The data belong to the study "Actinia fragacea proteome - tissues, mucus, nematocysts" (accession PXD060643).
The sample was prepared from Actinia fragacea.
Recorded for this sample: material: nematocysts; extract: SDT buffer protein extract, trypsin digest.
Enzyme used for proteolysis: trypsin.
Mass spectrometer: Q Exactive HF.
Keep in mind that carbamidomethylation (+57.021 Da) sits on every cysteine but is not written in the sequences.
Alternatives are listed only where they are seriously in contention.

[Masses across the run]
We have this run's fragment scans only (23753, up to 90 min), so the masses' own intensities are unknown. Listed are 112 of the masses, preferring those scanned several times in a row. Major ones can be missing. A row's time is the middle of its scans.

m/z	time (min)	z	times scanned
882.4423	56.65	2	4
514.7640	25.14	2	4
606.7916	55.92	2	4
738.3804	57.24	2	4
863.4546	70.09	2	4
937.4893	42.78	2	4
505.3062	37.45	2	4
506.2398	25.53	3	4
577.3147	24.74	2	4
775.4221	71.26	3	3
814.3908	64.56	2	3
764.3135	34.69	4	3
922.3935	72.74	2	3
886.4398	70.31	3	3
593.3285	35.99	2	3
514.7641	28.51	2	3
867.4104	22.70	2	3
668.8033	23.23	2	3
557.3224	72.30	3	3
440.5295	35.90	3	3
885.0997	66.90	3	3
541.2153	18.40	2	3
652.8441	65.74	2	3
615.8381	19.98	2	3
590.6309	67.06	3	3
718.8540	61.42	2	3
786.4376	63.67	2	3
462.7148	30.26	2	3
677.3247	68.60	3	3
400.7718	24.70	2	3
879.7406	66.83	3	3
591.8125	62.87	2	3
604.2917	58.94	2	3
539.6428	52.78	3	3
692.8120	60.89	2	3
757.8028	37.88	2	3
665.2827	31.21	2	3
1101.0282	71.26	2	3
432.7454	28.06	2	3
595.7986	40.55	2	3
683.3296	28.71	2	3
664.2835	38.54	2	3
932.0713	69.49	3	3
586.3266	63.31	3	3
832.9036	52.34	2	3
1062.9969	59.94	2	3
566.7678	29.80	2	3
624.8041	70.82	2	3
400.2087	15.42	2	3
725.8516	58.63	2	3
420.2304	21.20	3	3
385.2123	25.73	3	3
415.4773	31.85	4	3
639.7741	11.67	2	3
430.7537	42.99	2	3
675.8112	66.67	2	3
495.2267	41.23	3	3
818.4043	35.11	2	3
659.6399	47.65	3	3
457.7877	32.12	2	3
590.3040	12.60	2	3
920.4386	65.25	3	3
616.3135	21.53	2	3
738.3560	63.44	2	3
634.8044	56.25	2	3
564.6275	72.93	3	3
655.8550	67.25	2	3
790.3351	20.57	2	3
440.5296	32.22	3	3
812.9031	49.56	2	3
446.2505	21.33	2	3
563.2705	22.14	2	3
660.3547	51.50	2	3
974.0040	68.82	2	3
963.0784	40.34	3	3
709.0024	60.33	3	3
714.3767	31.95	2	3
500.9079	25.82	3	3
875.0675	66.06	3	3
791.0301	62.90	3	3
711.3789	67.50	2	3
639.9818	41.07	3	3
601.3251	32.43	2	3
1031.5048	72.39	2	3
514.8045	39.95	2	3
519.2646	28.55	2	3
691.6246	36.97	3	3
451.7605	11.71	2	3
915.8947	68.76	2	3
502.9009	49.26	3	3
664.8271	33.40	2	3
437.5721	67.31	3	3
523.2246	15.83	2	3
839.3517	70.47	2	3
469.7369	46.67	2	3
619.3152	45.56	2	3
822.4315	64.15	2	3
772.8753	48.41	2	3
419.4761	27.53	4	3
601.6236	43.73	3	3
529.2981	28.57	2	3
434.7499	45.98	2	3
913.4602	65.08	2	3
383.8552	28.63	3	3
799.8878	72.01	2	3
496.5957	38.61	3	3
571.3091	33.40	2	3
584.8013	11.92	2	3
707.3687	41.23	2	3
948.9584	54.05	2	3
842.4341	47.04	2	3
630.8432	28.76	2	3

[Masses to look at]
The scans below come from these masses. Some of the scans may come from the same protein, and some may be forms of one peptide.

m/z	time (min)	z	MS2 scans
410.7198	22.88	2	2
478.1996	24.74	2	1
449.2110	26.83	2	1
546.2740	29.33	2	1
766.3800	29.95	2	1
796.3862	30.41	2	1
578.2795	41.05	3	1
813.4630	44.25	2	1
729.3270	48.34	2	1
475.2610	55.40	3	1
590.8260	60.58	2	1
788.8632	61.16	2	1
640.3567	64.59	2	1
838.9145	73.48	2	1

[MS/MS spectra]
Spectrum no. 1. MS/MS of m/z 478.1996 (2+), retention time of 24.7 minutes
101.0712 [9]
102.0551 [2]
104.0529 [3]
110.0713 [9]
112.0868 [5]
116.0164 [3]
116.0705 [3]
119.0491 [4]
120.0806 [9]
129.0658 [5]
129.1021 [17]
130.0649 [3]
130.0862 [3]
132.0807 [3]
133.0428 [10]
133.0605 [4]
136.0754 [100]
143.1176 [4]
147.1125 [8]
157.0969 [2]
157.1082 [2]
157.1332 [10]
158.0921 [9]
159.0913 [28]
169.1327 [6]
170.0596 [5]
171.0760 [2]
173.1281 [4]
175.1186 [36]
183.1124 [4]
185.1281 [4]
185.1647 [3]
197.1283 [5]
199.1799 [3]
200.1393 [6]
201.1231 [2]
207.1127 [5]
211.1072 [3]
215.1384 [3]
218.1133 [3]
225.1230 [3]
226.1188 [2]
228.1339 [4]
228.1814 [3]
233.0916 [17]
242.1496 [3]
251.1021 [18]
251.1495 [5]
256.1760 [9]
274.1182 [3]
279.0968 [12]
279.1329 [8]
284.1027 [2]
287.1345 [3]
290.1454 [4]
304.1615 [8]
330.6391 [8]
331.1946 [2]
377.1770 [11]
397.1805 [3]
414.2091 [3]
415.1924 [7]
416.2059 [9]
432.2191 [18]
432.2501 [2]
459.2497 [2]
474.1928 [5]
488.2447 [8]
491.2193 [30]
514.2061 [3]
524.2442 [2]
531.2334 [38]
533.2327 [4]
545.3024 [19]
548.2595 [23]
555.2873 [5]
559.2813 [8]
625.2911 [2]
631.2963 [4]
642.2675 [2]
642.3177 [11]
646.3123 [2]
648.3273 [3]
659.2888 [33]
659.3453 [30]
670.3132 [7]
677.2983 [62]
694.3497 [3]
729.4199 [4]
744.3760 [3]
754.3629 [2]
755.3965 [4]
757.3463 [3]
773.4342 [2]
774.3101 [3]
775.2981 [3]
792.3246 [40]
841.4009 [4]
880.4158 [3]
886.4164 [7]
Top hit: YDWNSDR
Estimated probability: 99%
From: Uncharacterized protein LOC116293368 (LOC116293368, A0A6P8HNP7, Actinia tenebrosa)
Peak assignments:
ion	m/z
y1	175.1186
y2	290.1454
y3	377.1770
y4	491.2193
y5	677.2983
y6	792.3246
b2	279.0968
y1-18	157.1082
y1-17	158.0921
y4-17	474.1928
y5-18	659.2888
y5-17^2+	330.6391
y6-18	774.3101
y6-17	775.2981
a2	251.1021
R-17 immonium	112.0868
Y immonium	136.0754
W immonium	159.0913
Likely interfering peptide: RVCDQLNIQER, 3+, precursor 477.58. Ions: b2 256.1760, y2 304.1615, b3 416.2059, y3 432.2191, b4 531.2334, y4 545.3024, y5 659.3453, b7 886.4164

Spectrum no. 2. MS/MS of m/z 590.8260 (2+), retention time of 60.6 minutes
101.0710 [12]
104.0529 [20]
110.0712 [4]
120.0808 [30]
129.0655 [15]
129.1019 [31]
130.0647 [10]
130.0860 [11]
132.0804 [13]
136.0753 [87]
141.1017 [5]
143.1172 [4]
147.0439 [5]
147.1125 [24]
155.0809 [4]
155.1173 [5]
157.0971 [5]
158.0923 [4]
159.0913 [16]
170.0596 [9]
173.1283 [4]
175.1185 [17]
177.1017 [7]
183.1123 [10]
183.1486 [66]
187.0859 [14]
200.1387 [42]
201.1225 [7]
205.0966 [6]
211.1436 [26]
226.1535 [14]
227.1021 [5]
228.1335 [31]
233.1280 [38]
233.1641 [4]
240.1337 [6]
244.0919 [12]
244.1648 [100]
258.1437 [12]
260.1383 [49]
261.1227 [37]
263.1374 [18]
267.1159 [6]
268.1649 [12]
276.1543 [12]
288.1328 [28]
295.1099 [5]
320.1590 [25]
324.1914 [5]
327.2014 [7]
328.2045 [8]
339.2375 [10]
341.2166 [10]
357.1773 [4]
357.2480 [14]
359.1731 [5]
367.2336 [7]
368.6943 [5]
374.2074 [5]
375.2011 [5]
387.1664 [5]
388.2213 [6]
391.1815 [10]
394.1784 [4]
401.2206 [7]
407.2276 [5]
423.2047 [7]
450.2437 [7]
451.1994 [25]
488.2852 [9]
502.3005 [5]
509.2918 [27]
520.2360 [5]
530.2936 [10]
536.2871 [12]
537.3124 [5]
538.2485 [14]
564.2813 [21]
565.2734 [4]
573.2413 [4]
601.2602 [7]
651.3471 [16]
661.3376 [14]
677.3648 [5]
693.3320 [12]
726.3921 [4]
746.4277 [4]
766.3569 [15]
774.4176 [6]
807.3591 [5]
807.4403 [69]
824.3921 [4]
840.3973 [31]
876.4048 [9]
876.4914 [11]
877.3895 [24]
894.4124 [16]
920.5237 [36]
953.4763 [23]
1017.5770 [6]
Top hit: YPIGVYMLPK
Estimated probability: 99%
From: Adenosylhomocysteinase (LOC116299112, A0A6P8I4X0, Actinia tenebrosa)
Peak assignments:
ion	m/z
y1	147.1125
y2	244.1648
y3	357.2480
y4	488.2852
y5	651.3471
y7	807.4403
y8	920.5237
y9	1017.5770
y9^2+	509.2918
b2	261.1227
b3	374.2074
b5	530.2936
b7	824.3921
y1-18	129.1019
y1-17	130.0860
y2-18	226.1535
y3-18	339.2375
a2	233.1280
a5	502.3005
internal PIG	268.1649
internal GVY	320.1590
internal PIGV	367.2336
internal VYM	394.1784
internal GVYM	451.1994
internal PIGVYM	661.3376
M immonium	104.0529
Y immonium	136.0753
Likely interfering peptide: TWQDIFDEK, 2+, precursor 591.28. Ions: y2 276.1543, b2 288.1328, y3 391.1815, y4 538.2485, y6 766.3569, y7 894.4124

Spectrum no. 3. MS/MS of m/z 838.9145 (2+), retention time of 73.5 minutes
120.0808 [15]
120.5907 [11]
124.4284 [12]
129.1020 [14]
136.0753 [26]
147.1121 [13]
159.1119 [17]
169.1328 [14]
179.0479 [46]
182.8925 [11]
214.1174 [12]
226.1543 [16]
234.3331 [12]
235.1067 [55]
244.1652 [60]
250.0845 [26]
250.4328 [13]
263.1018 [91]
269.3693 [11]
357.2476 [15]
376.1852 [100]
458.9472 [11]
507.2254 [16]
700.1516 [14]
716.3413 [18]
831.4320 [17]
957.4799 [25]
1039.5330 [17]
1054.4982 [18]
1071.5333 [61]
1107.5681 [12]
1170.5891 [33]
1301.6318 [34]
Top hit: DFIMVNLQDDEIPK
Estimated probability: 99%
From: Uncharacterized protein LOC116303522 (LOC116303522, A0A6P8IRR1, Actinia tenebrosa)
Peak assignments:
ion	m/z
y1	147.1121
y2	244.1652
y3	357.2476
y6	716.3413
y8	957.4799
y9	1071.5333
y10	1170.5891
y11	1301.6318
b2	263.1018
b3	376.1852
b4	507.2254
y1-18	129.1020
y2-18	226.1543
y9-17	1054.4982
a2	235.1067
internal VN	214.1174
F immonium	120.0808

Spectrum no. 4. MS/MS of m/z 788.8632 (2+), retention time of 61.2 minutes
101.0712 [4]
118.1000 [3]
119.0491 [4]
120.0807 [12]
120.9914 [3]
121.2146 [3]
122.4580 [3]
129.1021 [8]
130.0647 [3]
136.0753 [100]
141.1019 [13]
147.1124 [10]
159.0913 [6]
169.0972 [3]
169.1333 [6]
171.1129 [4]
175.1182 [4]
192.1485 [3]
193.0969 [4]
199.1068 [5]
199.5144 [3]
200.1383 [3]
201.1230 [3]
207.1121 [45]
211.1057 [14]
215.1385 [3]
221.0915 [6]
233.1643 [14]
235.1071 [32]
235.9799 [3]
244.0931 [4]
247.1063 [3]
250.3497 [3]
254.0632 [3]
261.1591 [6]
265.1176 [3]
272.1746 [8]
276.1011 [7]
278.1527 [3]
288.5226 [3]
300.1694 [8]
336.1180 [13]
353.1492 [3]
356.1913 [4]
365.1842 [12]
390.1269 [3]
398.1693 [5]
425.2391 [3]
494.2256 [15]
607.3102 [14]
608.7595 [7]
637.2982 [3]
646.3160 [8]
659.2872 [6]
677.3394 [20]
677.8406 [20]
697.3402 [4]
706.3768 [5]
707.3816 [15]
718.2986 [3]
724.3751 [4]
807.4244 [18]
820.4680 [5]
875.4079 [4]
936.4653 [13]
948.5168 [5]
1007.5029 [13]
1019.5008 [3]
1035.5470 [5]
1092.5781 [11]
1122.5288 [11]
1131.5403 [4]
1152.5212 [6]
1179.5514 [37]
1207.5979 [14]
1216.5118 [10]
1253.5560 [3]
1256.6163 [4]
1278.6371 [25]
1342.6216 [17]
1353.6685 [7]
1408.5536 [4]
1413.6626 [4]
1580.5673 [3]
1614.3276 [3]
Top hit: YAYGDAETVIESMK
Estimated probability: 99%
From: Uncharacterized protein LOC116303522 (LOC116303522, A0A6P8IRR1, Actinia tenebrosa)
Peak assignments:
ion	m/z
y1	147.1124
y2	278.1527
y3	365.1842
y4	494.2256
y5	607.3102
y6	706.3768
y7	807.4244
y8	936.4653
y9	1007.5029
y10	1122.5288
y11	1179.5514
y12	1342.6216
y13	1413.6626
b2	235.1071
b3	398.1693
y1-18	129.1021
a2	207.1121
internal YG-28	193.0969
internal TV	201.1230
internal YG	221.0915
internal GDA	244.0931
internal YGD	336.1180
Y immonium	136.0753

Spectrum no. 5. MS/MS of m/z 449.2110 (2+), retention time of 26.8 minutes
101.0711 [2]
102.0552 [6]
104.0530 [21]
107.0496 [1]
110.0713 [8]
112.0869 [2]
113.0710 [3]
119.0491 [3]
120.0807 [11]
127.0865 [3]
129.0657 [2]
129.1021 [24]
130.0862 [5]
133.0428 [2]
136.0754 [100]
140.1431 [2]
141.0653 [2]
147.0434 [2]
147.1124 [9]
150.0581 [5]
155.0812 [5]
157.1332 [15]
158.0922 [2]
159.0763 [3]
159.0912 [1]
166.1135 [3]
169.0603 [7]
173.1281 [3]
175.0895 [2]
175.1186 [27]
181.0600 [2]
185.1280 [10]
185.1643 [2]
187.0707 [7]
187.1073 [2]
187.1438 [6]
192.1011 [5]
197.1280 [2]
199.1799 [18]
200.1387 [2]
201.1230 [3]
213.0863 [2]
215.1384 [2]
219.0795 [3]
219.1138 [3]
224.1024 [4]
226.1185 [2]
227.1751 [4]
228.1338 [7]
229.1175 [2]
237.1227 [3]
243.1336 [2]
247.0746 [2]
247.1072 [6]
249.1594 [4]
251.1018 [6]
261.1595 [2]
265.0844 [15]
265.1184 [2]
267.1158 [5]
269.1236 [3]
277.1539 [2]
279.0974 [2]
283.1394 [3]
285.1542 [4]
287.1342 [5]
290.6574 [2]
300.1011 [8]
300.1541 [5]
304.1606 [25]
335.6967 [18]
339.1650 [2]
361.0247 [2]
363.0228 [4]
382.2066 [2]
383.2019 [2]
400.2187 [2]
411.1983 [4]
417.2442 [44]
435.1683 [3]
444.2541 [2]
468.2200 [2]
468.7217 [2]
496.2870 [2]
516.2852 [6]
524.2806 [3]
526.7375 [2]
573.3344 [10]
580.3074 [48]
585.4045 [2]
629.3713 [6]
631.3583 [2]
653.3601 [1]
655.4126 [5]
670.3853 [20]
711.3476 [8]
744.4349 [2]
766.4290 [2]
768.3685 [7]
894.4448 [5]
Top hit: EGMYLER
Estimated probability: 99%
From: Uncharacterized protein LOC116293368 (LOC116293368, A0A6P8HNP7, Actinia tenebrosa)
Peak assignments:
ion	m/z
y1	175.1186
y2	304.1606
y3	417.2442
y4	580.3074
y4^2+	290.6574
y5	711.3476
y6	768.3685
b2	187.0707
y1-17	158.0922
y2-17	287.1342
y3-17	400.2187
b2-18	169.0603
b3-18	300.1011
a1	102.0552
a2	159.0763
internal LE-28	215.1384
internal LE	243.1336
internal YL-28	249.1594
internal YL	277.1539
M immonium	104.0530
R-17 immonium	112.0869
Y immonium	136.0754

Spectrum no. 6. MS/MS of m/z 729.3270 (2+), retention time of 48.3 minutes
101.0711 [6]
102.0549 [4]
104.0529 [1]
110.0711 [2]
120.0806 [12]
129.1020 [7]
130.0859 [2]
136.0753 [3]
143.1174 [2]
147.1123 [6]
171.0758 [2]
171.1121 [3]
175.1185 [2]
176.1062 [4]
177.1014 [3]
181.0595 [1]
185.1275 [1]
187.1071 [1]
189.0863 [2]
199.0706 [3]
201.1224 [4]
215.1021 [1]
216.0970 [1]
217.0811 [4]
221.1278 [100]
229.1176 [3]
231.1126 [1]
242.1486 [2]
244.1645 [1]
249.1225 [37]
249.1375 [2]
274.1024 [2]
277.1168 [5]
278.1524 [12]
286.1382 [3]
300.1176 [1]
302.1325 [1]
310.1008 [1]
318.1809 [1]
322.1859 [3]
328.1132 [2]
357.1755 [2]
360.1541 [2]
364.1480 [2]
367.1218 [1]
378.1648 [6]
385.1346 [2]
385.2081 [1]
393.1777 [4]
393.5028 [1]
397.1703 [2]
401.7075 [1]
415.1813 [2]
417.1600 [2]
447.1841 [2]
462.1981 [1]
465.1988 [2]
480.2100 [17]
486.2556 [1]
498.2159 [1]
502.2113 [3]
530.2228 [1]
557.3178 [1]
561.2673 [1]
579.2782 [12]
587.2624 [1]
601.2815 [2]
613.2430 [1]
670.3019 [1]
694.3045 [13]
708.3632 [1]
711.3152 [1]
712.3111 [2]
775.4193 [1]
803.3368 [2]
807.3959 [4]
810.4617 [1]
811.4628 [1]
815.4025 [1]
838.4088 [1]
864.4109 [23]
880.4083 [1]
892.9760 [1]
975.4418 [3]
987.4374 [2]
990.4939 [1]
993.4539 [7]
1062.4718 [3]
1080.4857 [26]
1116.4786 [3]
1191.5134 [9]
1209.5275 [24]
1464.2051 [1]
Top hit: TFESEGLDVSDMK
Estimated probability: 99%
From: Uncharacterized protein LOC116293368 (LOC116293368, A0A6P8HNP7, Actinia tenebrosa)
Peak assignments:
ion	m/z
y1	147.1123
y2	278.1524
y3	393.1777
y4	480.2100
y5	579.2782
y6	694.3045
y7	807.3959
y8	864.4109
y9	993.4539
y10	1080.4857
y11	1209.5275
b2	249.1225
b3	378.1648
b4	465.1988
y1-18	129.1020
y1-17	130.0859
y4-18	462.1981
y5-18	561.2673
y9-18	975.4418
y10-18	1062.4718
y11-18	1191.5134
b2-18	231.1126
b3-18	360.1541
b4-18	447.1841
a2	221.1278
internal GL-28	143.1174
internal GL	171.1121
internal VS	187.1071
internal ES-28	189.0863
internal ES-18	199.0706
internal LD-28	201.1224
internal DV	215.1021
internal ES	217.0811
internal LD	229.1176
internal SEG	274.1024
internal FE	277.1168
internal GLD	286.1382
internal DVS	302.1325
internal FES	364.1480
internal GLDV	385.2081
internal EGLD	415.1813
internal DVSD	417.1600
E immonium	102.0549
M immonium	104.0529
F immonium	120.0806

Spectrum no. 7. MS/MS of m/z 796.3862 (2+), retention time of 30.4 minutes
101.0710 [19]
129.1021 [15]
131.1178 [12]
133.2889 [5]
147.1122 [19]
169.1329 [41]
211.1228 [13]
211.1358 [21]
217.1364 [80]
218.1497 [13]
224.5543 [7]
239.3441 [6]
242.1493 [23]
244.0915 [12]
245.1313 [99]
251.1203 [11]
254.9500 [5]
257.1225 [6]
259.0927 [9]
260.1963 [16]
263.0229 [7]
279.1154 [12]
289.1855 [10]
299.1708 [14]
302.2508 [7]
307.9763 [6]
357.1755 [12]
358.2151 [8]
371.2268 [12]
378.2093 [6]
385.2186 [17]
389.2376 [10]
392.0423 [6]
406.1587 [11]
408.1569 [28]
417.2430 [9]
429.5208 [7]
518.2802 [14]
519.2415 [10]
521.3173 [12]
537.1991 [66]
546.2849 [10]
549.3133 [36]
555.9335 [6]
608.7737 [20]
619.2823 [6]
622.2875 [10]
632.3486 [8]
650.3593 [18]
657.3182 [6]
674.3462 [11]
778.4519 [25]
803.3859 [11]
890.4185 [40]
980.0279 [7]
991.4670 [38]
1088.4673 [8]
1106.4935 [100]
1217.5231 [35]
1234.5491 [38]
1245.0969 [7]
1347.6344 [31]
Top hit: unidentified

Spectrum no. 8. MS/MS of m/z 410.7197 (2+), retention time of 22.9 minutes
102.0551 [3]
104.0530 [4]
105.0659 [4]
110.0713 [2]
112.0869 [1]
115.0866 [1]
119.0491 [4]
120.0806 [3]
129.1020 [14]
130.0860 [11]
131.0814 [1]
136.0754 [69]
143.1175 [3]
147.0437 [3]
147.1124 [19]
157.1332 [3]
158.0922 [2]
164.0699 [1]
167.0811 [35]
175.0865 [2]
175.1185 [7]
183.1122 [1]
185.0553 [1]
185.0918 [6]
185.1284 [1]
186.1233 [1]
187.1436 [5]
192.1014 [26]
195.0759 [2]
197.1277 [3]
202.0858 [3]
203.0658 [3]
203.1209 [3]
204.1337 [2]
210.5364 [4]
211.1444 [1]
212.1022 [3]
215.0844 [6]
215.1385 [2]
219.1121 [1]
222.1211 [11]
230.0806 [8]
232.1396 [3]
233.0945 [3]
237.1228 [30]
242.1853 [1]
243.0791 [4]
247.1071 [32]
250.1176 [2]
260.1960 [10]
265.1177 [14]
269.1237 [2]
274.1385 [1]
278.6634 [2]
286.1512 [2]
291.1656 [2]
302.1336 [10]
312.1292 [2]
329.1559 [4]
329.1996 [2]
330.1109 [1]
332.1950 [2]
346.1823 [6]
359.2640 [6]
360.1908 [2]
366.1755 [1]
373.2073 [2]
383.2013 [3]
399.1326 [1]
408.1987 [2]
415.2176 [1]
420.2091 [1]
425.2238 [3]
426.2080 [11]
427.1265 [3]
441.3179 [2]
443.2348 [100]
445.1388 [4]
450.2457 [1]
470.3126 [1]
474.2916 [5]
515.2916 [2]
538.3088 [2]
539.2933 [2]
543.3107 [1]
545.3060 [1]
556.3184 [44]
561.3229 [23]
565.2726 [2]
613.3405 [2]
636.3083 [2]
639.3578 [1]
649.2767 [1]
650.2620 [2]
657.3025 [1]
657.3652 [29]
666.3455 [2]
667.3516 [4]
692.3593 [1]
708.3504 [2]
Top hit: YTLPNGR
Estimated probability: 99%
From: Adenosylhomocysteinase (LOC116299112, A0A6P8I4X0, Actinia tenebrosa)
Peak assignments:
ion	m/z
y1	175.1185
y2	232.1396
y3	346.1823
y4	443.2348
y4^2+	222.1211
y5	556.3184
y5^2+	278.6634
y6	657.3652
b2	265.1177
y1-17	158.0922
y3-17	329.1559
y4-18	425.2238
y4-17	426.2080
y5-17	539.2933
y6-18	639.3578
b2-18	247.1071
b3-18	360.1908
a2	237.1228
internal TL-28	187.1436
internal TL-18	197.1277
internal LP	211.1444
internal PN	212.1022
internal TL	215.1385
internal PNG	269.1237
R-17 immonium	112.0869
Y immonium	136.0754

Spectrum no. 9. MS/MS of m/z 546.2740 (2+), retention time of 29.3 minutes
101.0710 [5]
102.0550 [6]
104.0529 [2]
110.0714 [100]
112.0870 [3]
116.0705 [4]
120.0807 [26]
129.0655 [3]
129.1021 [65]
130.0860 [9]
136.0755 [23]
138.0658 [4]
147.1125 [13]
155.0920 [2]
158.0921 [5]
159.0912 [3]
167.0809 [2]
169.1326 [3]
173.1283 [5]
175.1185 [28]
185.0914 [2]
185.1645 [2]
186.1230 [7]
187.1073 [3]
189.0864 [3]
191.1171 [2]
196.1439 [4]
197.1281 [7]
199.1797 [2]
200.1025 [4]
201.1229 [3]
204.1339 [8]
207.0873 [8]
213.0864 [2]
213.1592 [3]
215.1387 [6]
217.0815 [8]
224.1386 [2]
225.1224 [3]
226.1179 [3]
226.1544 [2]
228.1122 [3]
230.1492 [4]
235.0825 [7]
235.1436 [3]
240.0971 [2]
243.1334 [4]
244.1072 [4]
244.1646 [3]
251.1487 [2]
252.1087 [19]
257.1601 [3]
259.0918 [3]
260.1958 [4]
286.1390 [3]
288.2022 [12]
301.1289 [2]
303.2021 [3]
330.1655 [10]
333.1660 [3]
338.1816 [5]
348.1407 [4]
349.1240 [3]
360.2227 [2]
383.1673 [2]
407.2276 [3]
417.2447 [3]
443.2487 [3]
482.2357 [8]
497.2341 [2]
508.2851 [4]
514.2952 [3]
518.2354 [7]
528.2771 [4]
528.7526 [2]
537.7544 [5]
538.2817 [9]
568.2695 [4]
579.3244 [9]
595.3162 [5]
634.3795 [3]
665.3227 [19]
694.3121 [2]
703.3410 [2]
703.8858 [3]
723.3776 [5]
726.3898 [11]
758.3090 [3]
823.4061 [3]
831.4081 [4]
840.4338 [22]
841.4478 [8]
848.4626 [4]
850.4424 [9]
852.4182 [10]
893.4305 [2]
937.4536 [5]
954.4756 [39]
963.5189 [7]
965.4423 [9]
Top hit: HNNFASFVR
Estimated probability: 99%
From: Heat shock factor protein-like isoform X1 (LOC116305382, A0A6P8IV04, Actinia tenebrosa)
Peak assignments:
ion	m/z
y1	175.1185
y4	508.2851
y5	579.3244
y6	726.3898
y7	840.4338
y8	954.4756
b2	252.1087
y1-17	158.0921
y2-17	257.1601
y7-17	823.4061
y8-17	937.4536
b2-17	235.0825
b3-18	348.1407
b3-17	349.1240
prec-17^2+	537.7544
H immonium	110.0714
R-17 immonium	112.0870
F immonium	120.0807

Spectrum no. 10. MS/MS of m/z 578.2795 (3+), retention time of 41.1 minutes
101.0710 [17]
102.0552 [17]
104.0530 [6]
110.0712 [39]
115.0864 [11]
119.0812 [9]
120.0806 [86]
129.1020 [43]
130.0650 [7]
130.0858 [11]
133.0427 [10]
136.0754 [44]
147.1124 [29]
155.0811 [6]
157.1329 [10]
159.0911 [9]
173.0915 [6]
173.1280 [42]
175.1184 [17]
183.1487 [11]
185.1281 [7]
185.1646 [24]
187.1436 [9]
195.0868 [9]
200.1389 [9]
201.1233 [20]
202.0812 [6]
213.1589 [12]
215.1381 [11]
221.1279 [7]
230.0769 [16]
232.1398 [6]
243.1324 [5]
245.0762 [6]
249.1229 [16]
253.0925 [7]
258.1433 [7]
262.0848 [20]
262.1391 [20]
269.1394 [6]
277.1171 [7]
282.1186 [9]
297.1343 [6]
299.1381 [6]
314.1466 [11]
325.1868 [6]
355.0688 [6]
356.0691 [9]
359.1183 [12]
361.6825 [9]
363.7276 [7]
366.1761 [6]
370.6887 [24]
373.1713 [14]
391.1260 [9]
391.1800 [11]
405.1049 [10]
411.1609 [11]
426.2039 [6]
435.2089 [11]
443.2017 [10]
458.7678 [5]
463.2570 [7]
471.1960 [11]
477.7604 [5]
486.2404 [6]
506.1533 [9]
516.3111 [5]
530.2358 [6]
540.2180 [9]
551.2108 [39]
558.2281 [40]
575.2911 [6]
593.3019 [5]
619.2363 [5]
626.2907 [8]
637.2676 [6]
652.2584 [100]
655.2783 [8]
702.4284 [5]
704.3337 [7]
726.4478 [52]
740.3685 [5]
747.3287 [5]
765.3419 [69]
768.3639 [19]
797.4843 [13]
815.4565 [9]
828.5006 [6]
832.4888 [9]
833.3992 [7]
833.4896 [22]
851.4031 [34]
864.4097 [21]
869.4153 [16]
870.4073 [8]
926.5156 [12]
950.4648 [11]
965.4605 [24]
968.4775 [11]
Top hit: FEGHSPITVITCEDK
Estimated probability: 99%
From: Uncharacterized protein LOC116293368 (LOC116293368, A0A6P8HNP7, Actinia tenebrosa)
Peak assignments:
ion	m/z
y1	147.1124
y2	262.1391
y3	391.1800
y4	551.2108
y5	652.2584
y6	765.3419
y7	864.4097
y8	965.4605
y13^3+	486.2404
b2	277.1171
b4	471.1960
b5	558.2281
b6	655.2783
b7	768.3639
b8	869.4153
b8^2+	435.2089
b9	968.4775
y1-18	129.1020
y1-17	130.0858
y3-18	373.1713
y6-18	747.3287
b5-18	540.2180
b6-18	637.2676
b8-18	851.4031
b8-18^2+	426.2039
b9-18	950.4648
a2	249.1229
a4	443.2017
a5	530.2358
a7	740.3685
internal TV-28	173.1280
internal VI-28	185.1646
internal IT-28	187.1436
internal GH	195.0868
internal TV	201.1233
internal VI	213.1589
internal IT	215.1381
internal ED	245.0762
internal TC	262.0848
internal GHS	282.1186
internal TCE	391.1260
internal CED	405.1049
internal EGHS	411.1609
internal TCED	506.1533
E immonium	102.0552
H immonium	110.0712
F immonium	120.0806
C(cam) immonium	133.0427
Likely interfering peptide: NDEAPIEIVR, 2+, precursor 578.30. Ions: y1 175.1184, b2 230.0769, b3 359.1183, y4 516.3111, y6 726.4478, y7 797.4843

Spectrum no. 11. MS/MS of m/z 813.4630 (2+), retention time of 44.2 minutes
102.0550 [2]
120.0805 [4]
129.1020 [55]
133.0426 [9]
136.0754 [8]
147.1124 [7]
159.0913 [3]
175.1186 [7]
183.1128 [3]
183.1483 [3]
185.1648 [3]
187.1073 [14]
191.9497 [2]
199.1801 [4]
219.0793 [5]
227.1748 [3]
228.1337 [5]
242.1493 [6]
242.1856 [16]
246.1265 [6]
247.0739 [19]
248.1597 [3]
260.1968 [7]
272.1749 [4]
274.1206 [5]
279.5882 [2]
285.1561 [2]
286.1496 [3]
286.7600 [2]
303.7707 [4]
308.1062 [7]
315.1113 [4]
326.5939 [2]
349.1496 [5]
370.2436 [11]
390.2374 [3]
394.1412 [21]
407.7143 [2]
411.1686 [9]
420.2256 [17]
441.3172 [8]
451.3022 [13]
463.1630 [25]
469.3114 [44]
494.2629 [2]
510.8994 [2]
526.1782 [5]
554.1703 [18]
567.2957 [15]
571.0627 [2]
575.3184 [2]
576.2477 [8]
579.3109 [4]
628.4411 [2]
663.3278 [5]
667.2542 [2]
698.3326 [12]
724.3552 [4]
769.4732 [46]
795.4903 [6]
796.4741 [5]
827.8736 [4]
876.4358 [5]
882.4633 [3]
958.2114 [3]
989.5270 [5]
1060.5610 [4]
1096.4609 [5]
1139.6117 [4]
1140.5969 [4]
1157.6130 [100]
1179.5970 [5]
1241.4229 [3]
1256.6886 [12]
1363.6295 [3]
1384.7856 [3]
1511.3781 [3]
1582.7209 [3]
Top hit: GALKVPAINVNDSVTK
Estimated probability: 99%
From: Adenosylhomocysteinase (LOC116299112, A0A6P8I4X0, Actinia tenebrosa)
Peak assignments:
ion	m/z
y1	147.1124
y2	248.1597
y6	663.3278
y8	876.4358
y9	989.5270
y10	1060.5610
y11	1157.6130
y11^2+	579.3109
y12	1256.6886
y13	1384.7856
b3	242.1493
b4	370.2436
b5	469.3114
y1-18	129.1020
y11-18	1139.6117
y11-17	1140.5969
b5-18	451.3022
a5	441.3172

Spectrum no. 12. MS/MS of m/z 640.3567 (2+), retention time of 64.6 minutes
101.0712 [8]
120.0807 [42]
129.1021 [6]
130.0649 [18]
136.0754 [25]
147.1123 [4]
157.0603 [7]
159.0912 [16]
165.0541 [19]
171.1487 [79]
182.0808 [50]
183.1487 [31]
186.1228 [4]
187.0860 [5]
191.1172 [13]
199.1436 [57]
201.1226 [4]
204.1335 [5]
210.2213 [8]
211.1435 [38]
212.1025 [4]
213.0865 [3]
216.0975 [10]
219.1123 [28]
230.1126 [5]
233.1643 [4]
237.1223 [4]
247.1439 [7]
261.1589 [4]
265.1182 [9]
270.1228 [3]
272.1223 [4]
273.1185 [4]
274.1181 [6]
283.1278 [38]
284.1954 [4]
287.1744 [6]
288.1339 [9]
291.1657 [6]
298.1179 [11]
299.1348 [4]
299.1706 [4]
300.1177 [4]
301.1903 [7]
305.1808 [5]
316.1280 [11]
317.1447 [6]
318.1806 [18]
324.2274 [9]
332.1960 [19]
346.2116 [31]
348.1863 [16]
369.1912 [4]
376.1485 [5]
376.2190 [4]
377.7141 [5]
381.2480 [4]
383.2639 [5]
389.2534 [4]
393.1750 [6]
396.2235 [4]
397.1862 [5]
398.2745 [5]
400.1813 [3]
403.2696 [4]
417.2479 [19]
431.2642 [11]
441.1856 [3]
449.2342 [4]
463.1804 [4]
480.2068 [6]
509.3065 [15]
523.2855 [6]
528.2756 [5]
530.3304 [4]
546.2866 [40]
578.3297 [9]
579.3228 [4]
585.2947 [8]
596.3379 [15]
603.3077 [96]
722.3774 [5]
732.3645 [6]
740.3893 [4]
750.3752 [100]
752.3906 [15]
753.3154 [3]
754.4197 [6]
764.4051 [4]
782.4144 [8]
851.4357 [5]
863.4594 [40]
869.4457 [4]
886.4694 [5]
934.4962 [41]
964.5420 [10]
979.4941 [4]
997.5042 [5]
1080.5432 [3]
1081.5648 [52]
Top hit: VVFALFGPTGSGK
Estimated probability: 99%
From: Uncharacterized protein LOC116293368 (LOC116293368, A0A6P8HNP7, Actinia tenebrosa)
Peak assignments:
ion	m/z
y1	147.1123
y2	204.1335
y3	291.1657
y4	348.1863
y5	449.2342
y6	546.2866
y7	603.3077
y8	750.3752
y9	863.4594
y10	934.4962
y11	1081.5648
b2	199.1436
b3	346.2116
b4	417.2479
b5	530.3304
y1-18	129.1021
y2-18	186.1228
y6-18	528.2756
y7-18	585.2947
y8-18	732.3645
a2	171.1487
a4	389.2534
internal FA-28	191.1172
internal FA	219.1123
internal LF-28	233.1643
internal VF	247.1439
internal LF	261.1589
internal VFA	318.1806
internal FAL	332.1960
internal PTGSG	400.1813
internal VFAL	431.2642
F immonium	120.0807

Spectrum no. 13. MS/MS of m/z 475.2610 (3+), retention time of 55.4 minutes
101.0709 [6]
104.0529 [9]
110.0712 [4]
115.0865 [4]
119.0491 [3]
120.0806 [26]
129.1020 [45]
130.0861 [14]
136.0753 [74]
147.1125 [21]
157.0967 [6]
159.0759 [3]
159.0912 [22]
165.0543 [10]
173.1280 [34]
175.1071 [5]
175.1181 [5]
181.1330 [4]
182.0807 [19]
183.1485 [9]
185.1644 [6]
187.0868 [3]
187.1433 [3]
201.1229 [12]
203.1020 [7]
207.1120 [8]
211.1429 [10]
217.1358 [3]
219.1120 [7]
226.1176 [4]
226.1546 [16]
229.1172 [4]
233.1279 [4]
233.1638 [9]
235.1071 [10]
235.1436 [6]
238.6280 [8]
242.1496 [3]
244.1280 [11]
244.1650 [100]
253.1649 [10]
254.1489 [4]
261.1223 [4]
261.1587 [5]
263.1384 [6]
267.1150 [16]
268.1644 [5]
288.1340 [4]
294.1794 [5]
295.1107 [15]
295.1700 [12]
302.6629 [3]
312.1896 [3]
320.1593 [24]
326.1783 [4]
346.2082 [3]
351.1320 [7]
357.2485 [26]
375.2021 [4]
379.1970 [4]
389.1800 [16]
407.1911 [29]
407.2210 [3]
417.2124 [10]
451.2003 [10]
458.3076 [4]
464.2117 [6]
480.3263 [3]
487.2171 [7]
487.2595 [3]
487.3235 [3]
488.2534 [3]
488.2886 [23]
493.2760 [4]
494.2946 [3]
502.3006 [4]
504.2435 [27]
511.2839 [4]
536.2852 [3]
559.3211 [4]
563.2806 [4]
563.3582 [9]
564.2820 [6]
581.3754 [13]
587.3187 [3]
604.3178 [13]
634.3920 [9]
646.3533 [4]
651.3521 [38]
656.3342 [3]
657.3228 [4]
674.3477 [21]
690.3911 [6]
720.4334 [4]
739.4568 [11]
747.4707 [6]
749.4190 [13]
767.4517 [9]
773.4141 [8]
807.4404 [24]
Relative to scan 2, the neutral mass is about 243.12 Da heavier. Shared peaks include that scan's y1, y2, y3, y4, y5 and y7. Moved by the same mass: that scan's b2 to 504.2435 (b4 here), b5 to 773.4141 (b7 here).
Top hit: DKYPIGVYMLPK
Estimated probability: 99%
From: Adenosylhomocysteinase (LOC116299112, A0A6P8I4X0, Actinia tenebrosa)
Peak assignments:
ion	m/z
y1	147.1125
y2	244.1650
y3	357.2485
y4	488.2886
y5	651.3521
y5^2+	326.1783
y7	807.4404
b2	244.1280
b3	407.1911
b4	504.2435
b6	674.3477
b7	773.4141
y1-18	129.1020
y1-17	130.0861
y2-18	226.1546
y11-17^2+	646.3533
b2-18	226.1176
b3-18	389.1800
b4-17	487.2171
b6-18	656.3342
b6-17	657.3228
a3	379.1970
internal GV	157.0967
internal PI-28	183.1485
internal PI	211.1429
internal YP-28	233.1279
internal VY-28	235.1436
internal YP	261.1223
internal VY	263.1384
internal YM-28	267.1150
internal PIG	268.1644
internal YM	295.1107
internal GVY	320.1593
internal GVYM	451.2003
internal KYPI	502.3006
M immonium	104.0529
Y immonium	136.0753

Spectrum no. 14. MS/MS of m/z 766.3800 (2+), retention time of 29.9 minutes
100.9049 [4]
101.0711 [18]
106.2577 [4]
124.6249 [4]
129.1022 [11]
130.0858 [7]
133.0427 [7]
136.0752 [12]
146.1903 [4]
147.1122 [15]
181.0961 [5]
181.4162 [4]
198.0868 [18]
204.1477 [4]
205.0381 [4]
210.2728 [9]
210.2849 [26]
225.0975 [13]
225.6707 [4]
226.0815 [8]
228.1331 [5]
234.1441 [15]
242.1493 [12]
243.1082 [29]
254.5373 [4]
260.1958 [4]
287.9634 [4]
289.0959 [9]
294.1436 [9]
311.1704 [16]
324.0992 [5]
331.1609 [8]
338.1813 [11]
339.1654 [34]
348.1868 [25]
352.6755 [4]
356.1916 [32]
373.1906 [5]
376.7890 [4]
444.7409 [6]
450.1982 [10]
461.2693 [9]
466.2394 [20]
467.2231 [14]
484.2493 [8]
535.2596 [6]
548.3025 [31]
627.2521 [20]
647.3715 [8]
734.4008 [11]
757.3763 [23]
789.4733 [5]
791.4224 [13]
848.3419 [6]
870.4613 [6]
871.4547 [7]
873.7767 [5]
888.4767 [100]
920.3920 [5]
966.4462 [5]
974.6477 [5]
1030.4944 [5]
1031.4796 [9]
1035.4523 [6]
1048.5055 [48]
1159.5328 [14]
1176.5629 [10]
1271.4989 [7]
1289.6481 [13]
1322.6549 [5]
Top hit: QNLQCPGSVSINSK
Estimated probability: 99%
From: Cytokine receptor-like factor 3 (LOC116299316, A0A6P8I5H9, Actinia tenebrosa)
Peak assignments:
ion	m/z
y1	147.1122
y2	234.1441
y3	348.1868
y4	461.2693
y5	548.3025
y6	647.3715
y7	734.4008
y8	791.4224
y9	888.4767
y9^2+	444.7409
y10	1048.5055
y11	1176.5629
y12	1289.6481
b2	243.1082
b3	356.1916
b4	484.2493
y1-18	129.1022
y1-17	130.0858
y3-17	331.1609
y9-18	870.4613
y9-17	871.4547
y10-18	1030.4944
y10-17	1031.4796
y11-17	1159.5328
b2-18	225.0975
b2-17	226.0815
b3-18	338.1813
b3-17	339.1654
b4-18	466.2394
b4-17	467.2231
b5-17	627.2521
b9-18	966.4462
a1	101.0711
prec-18^2+	757.3763
internal NL	228.1331
internal LQ	242.1493
internal QC	289.0959
C(cam) immonium	133.0427

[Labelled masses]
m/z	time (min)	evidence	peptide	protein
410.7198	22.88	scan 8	YTLPNGR	Adenosylhomocysteinase (A0A6P8I4X0)
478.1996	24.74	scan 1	YDWNSDR	Uncharacterized protein LOC116293368 (A0A6P8HNP7)
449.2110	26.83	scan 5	EGMYLER	Uncharacterized protein LOC116293368 (A0A6P8HNP7)
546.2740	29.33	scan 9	HNNFASFVR	Heat shock factor protein-like isoform X1 (A0A6P8IV04)
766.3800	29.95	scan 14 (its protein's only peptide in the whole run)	QNLQCPGSVSINSK	Cytokine receptor-like factor 3 (A0A6P8I5H9) (rests on one peptide)
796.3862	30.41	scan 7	unlabelled	-
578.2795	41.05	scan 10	FEGHSPITVITCEDK	Uncharacterized protein LOC116293368 (A0A6P8HNP7)
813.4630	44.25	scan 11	GALKVPAINVNDSVTK	Adenosylhomocysteinase (A0A6P8I4X0)
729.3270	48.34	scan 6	TFESEGLDVSDMK	Uncharacterized protein LOC116293368 (A0A6P8HNP7)
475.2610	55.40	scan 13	DKYPIGVYMLPK	Adenosylhomocysteinase (A0A6P8I4X0)
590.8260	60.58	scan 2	YPIGVYMLPK	Adenosylhomocysteinase (A0A6P8I4X0)
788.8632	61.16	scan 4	YAYGDAETVIESMK	Uncharacterized protein LOC116303522 (A0A6P8IRR1)
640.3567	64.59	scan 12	VVFALFGPTGSGK	Uncharacterized protein LOC116293368 (A0A6P8HNP7)
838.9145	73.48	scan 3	DFIMVNLQDDEIPK	Uncharacterized protein LOC116303522 (A0A6P8IRR1)

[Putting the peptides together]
- Scans 1, 5, 6, 10 and 12: 5 peptides of Uncharacterized protein LOC116293368 (LOC116293368, A0A6P8HNP7, Actinia tenebrosa). These scans cover residues 116-128, 130-142, 259-265, 275-289 and 389-395 of its 443 residues.
- Scans 2, 8, 11 and 13: 4 peptides of Adenosylhomocysteinase (LOC116299112, A0A6P8I4X0, Actinia tenebrosa). These scans cover residues 174-189, 330-336 and 379-390 of its 434 residues.
- Scans 3 and 4: 2 peptides of Uncharacterized protein LOC116303522 (LOC116303522, A0A6P8IRR1, Actinia tenebrosa). These scans cover residues 665-678 and 847-860 of its 1041 residues.